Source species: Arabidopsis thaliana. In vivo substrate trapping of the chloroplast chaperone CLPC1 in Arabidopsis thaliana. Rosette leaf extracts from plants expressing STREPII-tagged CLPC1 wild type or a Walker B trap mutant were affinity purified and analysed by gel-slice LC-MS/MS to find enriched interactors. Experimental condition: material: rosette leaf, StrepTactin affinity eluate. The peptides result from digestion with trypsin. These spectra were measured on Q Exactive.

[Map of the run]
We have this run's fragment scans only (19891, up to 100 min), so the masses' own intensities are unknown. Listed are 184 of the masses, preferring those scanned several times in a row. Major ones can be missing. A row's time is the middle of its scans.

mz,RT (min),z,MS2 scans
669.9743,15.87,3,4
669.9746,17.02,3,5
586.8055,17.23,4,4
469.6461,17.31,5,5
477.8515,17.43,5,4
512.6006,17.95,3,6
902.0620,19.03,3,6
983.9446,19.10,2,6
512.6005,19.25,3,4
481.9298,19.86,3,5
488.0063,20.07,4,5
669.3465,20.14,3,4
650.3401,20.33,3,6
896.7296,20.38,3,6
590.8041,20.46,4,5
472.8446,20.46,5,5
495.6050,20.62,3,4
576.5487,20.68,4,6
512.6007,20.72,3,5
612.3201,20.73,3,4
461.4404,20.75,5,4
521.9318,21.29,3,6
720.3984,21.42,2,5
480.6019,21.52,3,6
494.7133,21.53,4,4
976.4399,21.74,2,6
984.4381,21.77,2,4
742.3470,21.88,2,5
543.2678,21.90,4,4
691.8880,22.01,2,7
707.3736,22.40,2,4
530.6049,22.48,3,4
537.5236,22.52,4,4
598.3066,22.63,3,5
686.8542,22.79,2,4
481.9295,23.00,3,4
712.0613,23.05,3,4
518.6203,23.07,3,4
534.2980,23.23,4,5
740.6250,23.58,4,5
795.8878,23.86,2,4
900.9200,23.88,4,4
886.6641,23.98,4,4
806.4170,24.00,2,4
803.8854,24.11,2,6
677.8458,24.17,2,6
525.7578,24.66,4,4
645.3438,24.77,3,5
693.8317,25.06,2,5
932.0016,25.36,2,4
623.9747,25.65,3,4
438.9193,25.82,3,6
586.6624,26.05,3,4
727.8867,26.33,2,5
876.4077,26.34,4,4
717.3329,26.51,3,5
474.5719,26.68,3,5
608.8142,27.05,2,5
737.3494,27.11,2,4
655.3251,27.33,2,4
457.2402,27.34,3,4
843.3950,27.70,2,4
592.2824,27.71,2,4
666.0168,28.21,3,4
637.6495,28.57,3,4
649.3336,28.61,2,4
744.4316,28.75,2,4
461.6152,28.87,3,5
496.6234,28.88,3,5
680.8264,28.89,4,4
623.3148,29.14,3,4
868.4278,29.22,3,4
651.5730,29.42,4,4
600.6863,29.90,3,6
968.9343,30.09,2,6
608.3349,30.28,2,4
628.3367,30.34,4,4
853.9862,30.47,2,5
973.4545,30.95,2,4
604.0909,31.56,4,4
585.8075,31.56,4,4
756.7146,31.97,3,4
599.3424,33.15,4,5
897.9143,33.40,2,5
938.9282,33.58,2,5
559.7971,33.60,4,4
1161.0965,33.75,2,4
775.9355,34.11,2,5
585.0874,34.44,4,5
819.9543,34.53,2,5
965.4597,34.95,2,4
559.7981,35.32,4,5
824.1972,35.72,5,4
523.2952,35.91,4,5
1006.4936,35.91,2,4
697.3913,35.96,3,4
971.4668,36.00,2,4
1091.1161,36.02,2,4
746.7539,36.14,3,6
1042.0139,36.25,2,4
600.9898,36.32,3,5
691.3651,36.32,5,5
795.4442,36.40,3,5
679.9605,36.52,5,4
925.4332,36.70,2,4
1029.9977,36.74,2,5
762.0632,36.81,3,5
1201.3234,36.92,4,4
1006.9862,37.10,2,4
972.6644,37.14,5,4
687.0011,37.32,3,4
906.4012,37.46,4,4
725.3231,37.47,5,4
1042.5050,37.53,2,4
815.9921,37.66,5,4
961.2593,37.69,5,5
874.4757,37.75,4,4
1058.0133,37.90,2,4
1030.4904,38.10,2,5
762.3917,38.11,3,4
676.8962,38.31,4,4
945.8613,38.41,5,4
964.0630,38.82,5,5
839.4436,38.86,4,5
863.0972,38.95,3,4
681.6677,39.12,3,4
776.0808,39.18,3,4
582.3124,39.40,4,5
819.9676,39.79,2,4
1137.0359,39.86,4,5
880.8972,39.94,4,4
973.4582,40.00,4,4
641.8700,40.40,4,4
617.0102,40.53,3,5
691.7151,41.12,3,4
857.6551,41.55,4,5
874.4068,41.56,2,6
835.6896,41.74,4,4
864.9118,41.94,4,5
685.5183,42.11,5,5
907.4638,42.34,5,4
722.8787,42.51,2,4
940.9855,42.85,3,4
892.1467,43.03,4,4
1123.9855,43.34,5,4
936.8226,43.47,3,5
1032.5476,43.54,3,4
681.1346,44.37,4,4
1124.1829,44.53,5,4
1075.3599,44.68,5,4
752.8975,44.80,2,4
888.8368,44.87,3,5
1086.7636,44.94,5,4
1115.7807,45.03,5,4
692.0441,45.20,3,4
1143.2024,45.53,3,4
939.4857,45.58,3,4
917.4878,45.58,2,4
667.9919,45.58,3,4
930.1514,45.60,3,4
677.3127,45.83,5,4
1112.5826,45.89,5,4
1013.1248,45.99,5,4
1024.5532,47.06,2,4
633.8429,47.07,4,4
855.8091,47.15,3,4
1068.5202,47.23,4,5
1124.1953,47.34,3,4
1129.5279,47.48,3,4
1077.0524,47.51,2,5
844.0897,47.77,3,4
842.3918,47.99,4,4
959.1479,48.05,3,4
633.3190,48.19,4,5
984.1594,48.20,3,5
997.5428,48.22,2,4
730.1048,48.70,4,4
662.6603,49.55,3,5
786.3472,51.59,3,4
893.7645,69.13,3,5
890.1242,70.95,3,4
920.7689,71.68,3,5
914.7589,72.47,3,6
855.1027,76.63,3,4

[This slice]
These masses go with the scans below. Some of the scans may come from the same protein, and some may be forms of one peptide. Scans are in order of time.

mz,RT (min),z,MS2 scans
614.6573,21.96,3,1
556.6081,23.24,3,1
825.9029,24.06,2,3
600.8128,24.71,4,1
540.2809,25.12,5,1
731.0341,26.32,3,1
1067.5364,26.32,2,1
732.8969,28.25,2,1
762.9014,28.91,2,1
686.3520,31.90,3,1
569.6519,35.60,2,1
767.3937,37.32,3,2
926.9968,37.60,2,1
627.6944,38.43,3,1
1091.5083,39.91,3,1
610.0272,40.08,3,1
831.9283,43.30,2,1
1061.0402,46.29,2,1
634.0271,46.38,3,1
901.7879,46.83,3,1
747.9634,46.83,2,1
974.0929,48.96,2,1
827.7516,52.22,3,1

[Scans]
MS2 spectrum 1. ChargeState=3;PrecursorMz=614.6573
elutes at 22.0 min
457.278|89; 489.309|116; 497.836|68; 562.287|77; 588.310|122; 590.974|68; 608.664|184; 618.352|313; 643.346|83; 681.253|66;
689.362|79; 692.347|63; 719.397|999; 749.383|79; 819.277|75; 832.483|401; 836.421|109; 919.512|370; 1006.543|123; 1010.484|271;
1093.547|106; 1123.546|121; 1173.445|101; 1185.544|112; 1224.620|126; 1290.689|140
Rank 1: KKFTDESSSLTEQITK
Confidence: probable, 90%
Fragment ions: 489.31 (y4), 562.29 (b10^2), 618.35 (y5), 719.40 (y6), 749.38 (b6), 832.48 (y7), 836.42 (b7), 919.51 (y8), 1006.54 (y9), 1010.48 (b9), 1224.62 (b11)

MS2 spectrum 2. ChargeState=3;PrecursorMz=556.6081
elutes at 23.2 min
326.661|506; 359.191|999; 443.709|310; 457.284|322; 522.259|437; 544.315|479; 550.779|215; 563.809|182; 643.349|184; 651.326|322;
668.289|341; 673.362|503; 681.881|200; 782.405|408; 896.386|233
Rank 1: ADKEAHAYLFYPDK
Confidence: probable, 90%
Fragment ions: 326.66 (b6^2), 359.19 (y3), 443.71 (b8^2), 522.26 (y4), 651.33 (y5-18), 782.41 (y6)

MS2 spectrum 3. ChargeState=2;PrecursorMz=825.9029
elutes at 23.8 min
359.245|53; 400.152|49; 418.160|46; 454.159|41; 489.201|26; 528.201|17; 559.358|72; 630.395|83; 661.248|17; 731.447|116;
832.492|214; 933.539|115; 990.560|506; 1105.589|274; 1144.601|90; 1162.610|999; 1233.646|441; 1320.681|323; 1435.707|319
Rank 1: TNDSAGDGTTTASILAR
Confidence: confident, 99%
Fragment ions: 359.25 (y3), 400.15 (b4-18), 418.16 (b4), 489.20 (b5), 528.20 (b6-18), 559.36 (y5), 630.40 (y6), 661.25 (b7), 731.45 (y7), 832.49 (y8), 933.54 (y9), 990.56 (y10), 1105.59 (y11), 1144.60 (y12-18), 1162.61 (y12), 1233.65 (y13), 1320.68 (y14), 1435.71 (y15)

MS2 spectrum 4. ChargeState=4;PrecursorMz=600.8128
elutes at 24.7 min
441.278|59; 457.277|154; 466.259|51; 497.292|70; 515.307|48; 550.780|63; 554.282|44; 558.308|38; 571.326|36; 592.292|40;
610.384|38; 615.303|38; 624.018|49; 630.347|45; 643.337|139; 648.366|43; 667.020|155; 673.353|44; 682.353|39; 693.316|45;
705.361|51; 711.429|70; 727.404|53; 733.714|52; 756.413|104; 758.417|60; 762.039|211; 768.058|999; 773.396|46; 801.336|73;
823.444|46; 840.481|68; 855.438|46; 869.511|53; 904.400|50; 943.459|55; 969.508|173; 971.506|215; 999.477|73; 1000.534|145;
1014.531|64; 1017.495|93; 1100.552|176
Rank 1: unassigned

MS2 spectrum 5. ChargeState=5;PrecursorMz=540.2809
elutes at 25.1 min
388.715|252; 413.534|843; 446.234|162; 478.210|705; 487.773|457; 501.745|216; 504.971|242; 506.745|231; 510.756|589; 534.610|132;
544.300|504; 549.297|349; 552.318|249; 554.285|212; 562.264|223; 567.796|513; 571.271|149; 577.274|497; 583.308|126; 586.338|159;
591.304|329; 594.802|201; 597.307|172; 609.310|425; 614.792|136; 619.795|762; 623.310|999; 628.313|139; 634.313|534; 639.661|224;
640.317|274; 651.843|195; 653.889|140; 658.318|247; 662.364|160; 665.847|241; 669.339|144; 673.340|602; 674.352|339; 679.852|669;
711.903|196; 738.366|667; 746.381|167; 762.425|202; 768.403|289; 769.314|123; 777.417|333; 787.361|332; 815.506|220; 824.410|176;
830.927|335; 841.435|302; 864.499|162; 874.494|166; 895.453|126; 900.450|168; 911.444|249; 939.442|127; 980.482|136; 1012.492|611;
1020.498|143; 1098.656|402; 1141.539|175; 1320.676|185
Rank 1: KYIFQVEEGKEGSDGRPSVGPVYR
Confidence: probable, 90%
Fragment ions: 446.23 (b7-17^2), 510.76 (b8-17^2), 544.30 (y10^2), 552.32 (b4), 554.29 (y16^3), 597.31 (y17^3), 640.32 (y18^3), 662.36 (b5-18), 673.34 (y19^3), 738.37 (y14^2), 762.43 (b6-17), 777.42 (y7), 830.93 (y16^2), 874.49 (y8), 895.45 (y17^2), 1020.50 (b8-17)

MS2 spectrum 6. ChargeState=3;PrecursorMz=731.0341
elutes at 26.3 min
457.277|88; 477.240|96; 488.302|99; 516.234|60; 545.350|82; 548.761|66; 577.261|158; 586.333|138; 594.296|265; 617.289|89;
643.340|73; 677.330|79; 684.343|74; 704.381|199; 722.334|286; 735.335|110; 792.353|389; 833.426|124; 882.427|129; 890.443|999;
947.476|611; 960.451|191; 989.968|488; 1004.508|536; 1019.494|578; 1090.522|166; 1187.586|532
Rank 1: LVSQK[Carbamidomethyl]FEDPAEGEDTLVEK
Confidence: possible, 40%
Runners-up: LVSQKFE[Carbamidomethyl]DPAEGEDTLVEK (unlikely, 15%); LVSQKFED[Carbamidomethyl]PAEGEDTLVEK (unlikely, 15%)
Fragment ions (top candidate): 488.30 (y4), 577.26 (int K[Carbamidomethyl]FED), 594.30 (y11^2), 704.38 (y6), 735.34 (b13-18^2), 833.43 (y7), 882.43 (y15^2), 890.44 (y8), 989.97 (y17^2), 1004.51 (b8), 1019.49 (y9), 1090.52 (y10), 1187.59 (y11)

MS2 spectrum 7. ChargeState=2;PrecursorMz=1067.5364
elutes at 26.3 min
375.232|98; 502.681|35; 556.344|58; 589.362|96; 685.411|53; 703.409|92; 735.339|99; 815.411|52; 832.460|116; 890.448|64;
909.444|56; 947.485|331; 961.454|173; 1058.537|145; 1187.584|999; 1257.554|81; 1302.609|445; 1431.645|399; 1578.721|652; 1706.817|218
Rank 1: LVSQKFEDPAEGEDTLVEK
Confidence: probable, 90%
Fragment ions: 556.34 (b5), 589.36 (y5), 685.41 (b6-18), 703.41 (b6), 815.41 (y7-18), 832.46 (b7), 890.45 (y8), 947.49 (b8), 961.45 (y17^2), 1058.54 (precursor-18^2), 1187.58 (y11), 1302.61 (y12), 1431.65 (y13), 1578.72 (y14), 1706.82 (y15)

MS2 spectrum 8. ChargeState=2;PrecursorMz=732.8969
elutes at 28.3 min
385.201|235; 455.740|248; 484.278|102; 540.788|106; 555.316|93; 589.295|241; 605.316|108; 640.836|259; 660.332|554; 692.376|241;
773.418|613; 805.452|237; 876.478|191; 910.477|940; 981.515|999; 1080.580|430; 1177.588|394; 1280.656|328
Rank 1: ALAEVAHLAGEDLR
Confidence: confident, 99%
Fragment ions: 455.74 (y8^2), 484.28 (b5), 540.79 (y10^2), 555.32 (b6), 589.30 (y5), 605.32 (y11^2), 640.84 (y12^2), 660.33 (y6), 692.38 (b7), 773.42 (y7), 805.45 (b8), 910.48 (y8), 981.52 (y9), 1080.58 (y10), 1177.59 (b12), 1280.66 (y12)

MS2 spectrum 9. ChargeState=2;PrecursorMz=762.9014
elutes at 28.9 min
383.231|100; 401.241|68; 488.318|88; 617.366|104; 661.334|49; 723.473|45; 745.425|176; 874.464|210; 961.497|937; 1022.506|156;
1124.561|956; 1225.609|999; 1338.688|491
Rank 1: SVLTYSEQETLVR
Confidence: confident, 99%
Fragment ions: 383.23 (b4-18), 401.24 (b4), 488.32 (y4), 617.37 (y5), 661.33 (y11-17^2), 745.43 (y6), 874.46 (y7), 961.50 (y8), 1124.56 (y9), 1225.61 (y10), 1338.69 (y11)

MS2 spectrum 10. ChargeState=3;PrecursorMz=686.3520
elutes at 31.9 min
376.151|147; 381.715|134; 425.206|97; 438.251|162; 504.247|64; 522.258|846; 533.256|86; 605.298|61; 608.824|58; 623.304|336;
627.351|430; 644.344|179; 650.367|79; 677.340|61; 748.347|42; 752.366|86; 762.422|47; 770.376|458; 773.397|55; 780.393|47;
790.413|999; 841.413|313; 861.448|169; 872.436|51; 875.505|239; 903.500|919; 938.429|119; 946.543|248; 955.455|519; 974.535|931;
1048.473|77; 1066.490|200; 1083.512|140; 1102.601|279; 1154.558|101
Rank 1: LLREDYLAQNAFTPYDK
Confidence: confident, 99%
Fragment ions: 376.15 (int PYD), 425.21 (y3), 504.25 (y4-18), 522.26 (y4), 533.26 (y9-18^2), 605.30 (y5-18), 608.82 (b10^2), 623.30 (y5), 627.35 (b5), 644.34 (b11^2), 752.37 (y6-18), 762.42 (a6), 770.38 (y6), 773.40 (b6-17), 790.41 (b6), 841.41 (y7), 875.51 (a7), 903.50 (b7), 938.43 (y8-17), 946.54 (a8), 955.46 (y8), 974.54 (b8), 1066.49 (y9-17), 1083.51 (y9), 1102.60 (b9), 1154.56 (y10)

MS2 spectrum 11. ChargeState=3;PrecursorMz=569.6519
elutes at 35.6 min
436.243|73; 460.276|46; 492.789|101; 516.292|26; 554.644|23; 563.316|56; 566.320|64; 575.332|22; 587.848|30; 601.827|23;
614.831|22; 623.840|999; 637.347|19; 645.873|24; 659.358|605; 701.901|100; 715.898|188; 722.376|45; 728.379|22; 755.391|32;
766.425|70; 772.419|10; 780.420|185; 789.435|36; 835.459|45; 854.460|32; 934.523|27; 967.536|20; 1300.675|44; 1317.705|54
Rank 1: unidentified

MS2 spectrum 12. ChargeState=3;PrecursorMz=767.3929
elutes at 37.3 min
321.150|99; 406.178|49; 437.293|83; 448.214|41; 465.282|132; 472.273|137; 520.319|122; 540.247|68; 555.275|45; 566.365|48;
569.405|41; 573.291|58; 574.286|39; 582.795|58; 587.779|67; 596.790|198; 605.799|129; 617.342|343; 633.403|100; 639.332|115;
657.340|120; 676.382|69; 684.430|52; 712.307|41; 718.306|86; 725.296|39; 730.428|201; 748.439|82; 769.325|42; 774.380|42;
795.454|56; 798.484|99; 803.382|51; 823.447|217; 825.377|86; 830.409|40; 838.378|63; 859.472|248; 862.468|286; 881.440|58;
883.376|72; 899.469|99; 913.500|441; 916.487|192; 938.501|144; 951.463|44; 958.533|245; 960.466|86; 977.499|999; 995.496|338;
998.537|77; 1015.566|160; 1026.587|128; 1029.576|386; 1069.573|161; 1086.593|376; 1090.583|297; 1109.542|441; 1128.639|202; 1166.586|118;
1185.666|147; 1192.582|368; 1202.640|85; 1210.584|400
Rank 1: no confident match

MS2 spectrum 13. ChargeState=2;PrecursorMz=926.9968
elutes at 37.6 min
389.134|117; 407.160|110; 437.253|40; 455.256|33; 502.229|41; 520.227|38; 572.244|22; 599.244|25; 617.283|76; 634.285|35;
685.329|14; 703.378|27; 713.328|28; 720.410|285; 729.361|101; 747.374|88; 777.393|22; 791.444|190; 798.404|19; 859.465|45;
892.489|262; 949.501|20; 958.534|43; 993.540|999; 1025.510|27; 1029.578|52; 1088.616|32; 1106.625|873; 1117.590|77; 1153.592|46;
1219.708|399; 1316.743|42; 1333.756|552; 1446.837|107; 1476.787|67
Rank 1: EYNLNLITTAPSVVYR
Confidence: confident, 99%
Fragment ions: 407.16 (b3), 437.25 (y3), 502.23 (b4-18), 634.29 (b5), 703.38 (y6-17), 720.41 (y6), 729.36 (b6-18), 747.37 (b6), 791.44 (y7), 892.49 (y8), 993.54 (y9), 1088.62 (y10-18), 1106.63 (y10), 1219.71 (y11), 1333.76 (y12), 1446.84 (y13)

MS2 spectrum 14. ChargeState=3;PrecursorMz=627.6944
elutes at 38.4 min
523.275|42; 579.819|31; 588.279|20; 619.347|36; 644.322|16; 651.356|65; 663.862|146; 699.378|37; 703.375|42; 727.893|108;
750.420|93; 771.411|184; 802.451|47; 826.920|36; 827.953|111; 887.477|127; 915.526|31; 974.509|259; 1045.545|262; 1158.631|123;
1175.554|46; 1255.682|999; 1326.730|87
Rank 1: IILSGAAPLASHVESFLR
Confidence: confident, 99%
Fragment ions: 523.28 (y9^2), 579.82 (y10^2), 619.35 (y11-18^2), 651.36 (y5), 663.86 (y12^2), 699.38 (y13^2), 727.89 (y14^2), 750.42 (y6), 771.41 (y15^2), 827.95 (y16^2), 887.48 (y7), 974.51 (y8), 1045.55 (y9), 1158.63 (y10), 1255.68 (y11), 1326.73 (y12)

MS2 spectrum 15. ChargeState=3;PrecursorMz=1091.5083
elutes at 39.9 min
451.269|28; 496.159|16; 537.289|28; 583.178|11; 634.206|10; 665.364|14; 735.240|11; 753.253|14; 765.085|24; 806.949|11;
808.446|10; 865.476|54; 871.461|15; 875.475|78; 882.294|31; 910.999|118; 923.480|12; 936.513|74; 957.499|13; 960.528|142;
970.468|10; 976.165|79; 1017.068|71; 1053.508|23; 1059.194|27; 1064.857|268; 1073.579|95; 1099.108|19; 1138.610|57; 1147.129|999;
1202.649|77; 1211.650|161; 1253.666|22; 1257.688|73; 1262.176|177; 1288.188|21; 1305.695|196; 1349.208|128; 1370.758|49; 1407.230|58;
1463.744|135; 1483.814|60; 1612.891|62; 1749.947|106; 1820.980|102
Rank 1: no confident match

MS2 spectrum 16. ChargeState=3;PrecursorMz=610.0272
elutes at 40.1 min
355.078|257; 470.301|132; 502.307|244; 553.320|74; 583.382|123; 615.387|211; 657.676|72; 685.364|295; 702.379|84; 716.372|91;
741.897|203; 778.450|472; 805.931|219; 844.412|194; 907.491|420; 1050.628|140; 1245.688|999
Rank 1: LLDKIPLQEYLLDVR
Confidence: probable, 90%
Fragment ions: 470.30 (b4), 502.31 (y4), 583.38 (b5), 615.39 (y5), 778.45 (y6), 907.49 (y7), 1050.63 (b9), 1245.69 (y10)

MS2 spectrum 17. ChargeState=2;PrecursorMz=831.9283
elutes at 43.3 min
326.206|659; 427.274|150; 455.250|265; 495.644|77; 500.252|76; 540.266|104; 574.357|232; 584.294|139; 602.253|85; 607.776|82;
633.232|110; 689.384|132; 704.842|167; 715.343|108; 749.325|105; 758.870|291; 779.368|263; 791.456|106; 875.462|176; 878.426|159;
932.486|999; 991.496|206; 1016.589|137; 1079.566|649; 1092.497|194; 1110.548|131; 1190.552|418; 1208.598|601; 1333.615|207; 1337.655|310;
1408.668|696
Rank 1: [Formyl]-ILAEEFGWDKDLAK
Confidence: probable, 90%
Fragment ions: 326.21 (b3), 455.25 (b4), 574.36 (y5), 584.29 (b5), 689.38 (y6), 704.84 (y12^2), 758.87 (b13^2), 875.46 (y7), 932.49 (y8), 1208.60 (y10), 1408.67 (y12)

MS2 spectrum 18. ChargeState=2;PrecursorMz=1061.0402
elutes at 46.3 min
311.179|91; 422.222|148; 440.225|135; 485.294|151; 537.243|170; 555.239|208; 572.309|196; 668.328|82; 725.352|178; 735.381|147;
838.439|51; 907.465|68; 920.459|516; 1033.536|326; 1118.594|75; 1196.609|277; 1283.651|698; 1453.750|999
Rank 1: [Gln->pyro-Glu]-QGGLTDLGLSYIGQYSPNVR
Confidence: probable, 90%
Fragment ions: 555.24 (b6), 572.31 (y5), 668.33 (b7), 725.35 (b8), 735.38 (y6), 838.44 (b9), 907.47 (b10-18), 920.46 (y8), 1033.54 (y9), 1196.61 (y10), 1283.65 (y11), 1453.75 (y13)

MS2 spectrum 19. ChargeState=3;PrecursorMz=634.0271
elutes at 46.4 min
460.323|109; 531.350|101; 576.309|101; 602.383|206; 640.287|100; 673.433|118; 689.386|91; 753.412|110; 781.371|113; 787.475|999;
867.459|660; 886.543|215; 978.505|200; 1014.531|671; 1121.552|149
Rank 1: KVPDLAENFVNAAASLLK
Confidence: probable, 90%
Fragment ions: 531.35 (y5), 602.38 (y6), 673.43 (y7), 753.41 (b7), 787.48 (y8), 867.46 (b8), 886.54 (y9), 1014.53 (b9)

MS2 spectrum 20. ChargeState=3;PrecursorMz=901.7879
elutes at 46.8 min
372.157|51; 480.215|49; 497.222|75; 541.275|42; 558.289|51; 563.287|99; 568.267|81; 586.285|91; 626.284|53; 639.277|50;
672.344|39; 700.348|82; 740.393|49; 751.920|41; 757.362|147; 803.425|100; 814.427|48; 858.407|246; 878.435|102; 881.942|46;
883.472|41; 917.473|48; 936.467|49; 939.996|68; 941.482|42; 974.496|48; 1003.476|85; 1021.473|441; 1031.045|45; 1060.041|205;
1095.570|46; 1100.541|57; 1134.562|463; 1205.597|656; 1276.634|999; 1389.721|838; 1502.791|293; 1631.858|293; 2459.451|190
Rank 1: TLADNAGLNAMEIIAALYTGHGSGNTK
Confidence: confident, 99%
Fragment ions: 558.29 (a6), 563.29 (y6), 568.27 (b6-18), 586.29 (b6), 626.28 (b7-17), 700.35 (y7), 751.92 (y15^2), 757.36 (y8), 858.41 (y9), 881.94 (y17^2), 917.47 (y18^2), 941.48 (b10), 974.50 (y19^2), 1003.48 (y10-18), 1021.47 (y10), 1031.05 (y20^2), 1134.56 (y11), 1205.60 (y12), 1276.63 (y13), 1389.72 (y14), 1502.79 (y15), 1631.86 (y16)

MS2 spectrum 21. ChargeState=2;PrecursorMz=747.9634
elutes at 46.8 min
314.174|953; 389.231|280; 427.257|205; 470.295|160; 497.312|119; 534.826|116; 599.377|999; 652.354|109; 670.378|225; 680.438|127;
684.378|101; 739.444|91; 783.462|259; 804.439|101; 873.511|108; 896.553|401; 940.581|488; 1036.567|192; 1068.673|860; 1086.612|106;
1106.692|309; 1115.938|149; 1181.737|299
Rank 1: [Formyl]-ITAIKDIIPILEK
Confidence: probable, 85%
Runners-up: IT[Formyl]AIKDIIPILEK (unlikely, 5%)
Fragment ions (top candidate): 314.17 (b3), 427.26 (b4), 497.31 (b9^2), 534.83 (y9^2), 599.38 (y5), 652.35 (b6-18), 670.38 (b6), 739.44 (precursor-17^2), 783.46 (b7), 896.55 (b8), 940.58 (y8), 1068.67 (y9), 1106.69 (b10), 1181.74 (y10)

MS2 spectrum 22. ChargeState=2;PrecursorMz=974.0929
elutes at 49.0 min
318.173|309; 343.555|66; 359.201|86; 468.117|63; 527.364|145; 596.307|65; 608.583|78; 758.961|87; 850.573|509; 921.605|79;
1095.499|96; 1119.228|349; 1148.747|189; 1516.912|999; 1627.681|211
Rank 1: LGFIPDGVNLAPILPVLAK
Confidence: probable, 90%
Fragment ions: 527.36 (y5), 596.31 (int PDGVNL), 758.96 (y15^2), 850.57 (y8), 921.61 (y9), 1148.75 (y11), 1516.91 (y15)

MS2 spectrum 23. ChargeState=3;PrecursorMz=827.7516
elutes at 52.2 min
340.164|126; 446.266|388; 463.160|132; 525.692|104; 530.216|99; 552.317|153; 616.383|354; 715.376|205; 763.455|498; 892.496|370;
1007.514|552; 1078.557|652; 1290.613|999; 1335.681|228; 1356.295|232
Rank 1: VPNQLYLTMDDLADEFGIGTLR
Confidence: probable, 90%
Fragment ions: 340.16 (int PNQ), 446.27 (y4), 552.32 (b5), 616.38 (y6), 715.38 (b6), 763.46 (y7), 892.50 (y8), 1007.51 (y9), 1078.56 (y10), 1290.61 (b11)

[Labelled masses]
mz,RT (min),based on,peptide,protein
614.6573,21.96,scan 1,KKFTDESSSLTEQITK,GYRA
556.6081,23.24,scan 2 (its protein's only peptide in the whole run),ADKEAHAYLFYPDK,At3g02060 (rests on one peptide)
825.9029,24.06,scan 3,TNDSAGDGTTTASILAR,CPN60A1
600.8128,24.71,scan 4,unknown,-
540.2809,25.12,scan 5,KYIFQVEEGKEGSDGRPSVGPVYR,LACS4
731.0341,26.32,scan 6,LVSQK[Carbamidomethyl]FEDPAEGEDTLVEK (only a guess),"VHA-A, if the peptide is right"
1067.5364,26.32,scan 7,LVSQKFEDPAEGEDTLVEK,VHA-A
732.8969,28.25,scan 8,ALAEVAHLAGEDLR,RLM3
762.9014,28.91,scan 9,SVLTYSEQETLVR,GAMMA-ADR
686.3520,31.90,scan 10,LLREDYLAQNAFTPYDK,VHA-A
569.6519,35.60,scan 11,unknown,-
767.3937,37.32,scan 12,unknown,-
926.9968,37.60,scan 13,EYNLNLITTAPSVVYR,At5g08650
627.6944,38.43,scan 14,IILSGAAPLASHVESFLR,LACS4
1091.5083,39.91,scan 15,unknown,-
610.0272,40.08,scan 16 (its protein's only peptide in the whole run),LLDKIPLQEYLLDVR,At2g18940 (rests on one peptide)
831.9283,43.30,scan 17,[Formyl]-ILAEEFGWDKDLAK,LOS1
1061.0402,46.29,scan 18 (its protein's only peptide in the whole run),[Gln->pyro-Glu]-QGGLTDLGLSYIGQYSPNVR,COI1 (rests on one peptide)
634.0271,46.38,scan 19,KVPDLAENFVNAAASLLK,GAMMA-ADR
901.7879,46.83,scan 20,TLADNAGLNAMEIIAALYTGHGSGNTK,CCT8
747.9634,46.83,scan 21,[Formyl]-ITAIKDIIPILEK (site uncertain),CPN60A1
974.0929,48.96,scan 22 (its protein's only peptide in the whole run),LGFIPDGVNLAPILPVLAK,Protein kinase domain-containing protein (A0A384KHA5) (rests on one peptide)
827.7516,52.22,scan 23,VPNQLYLTMDDLADEFGIGTLR,SIR

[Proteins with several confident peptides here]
- Scans 3 and 21: 2 peptides of Chaperonin 60 subunit alpha 1, chloroplastic (CPN60A1, P21238). These scans cover residues 125-141 and 271-283 of its 586 residues.
- Scans 5 and 14: 2 peptides of Long chain acyl-CoA synthetase 4 (LACS4, Q9T0A0). These scans cover residues 6-29 and 390-407 of its 666 residues.
- Scans 7 and 10: 2 peptides of V-type proton ATPase catalytic subunit A (VHA-A, O23654). These scans cover residues 517-533 and 585-603 of its 623 residues. Scan 6 may belong here too.
- Scans 9 and 19: 2 peptides of AP-1 complex subunit gamma-1 (GAMMA-ADR, Q84K16). These scans cover residues 170-187 and 466-478 of its 876 residues.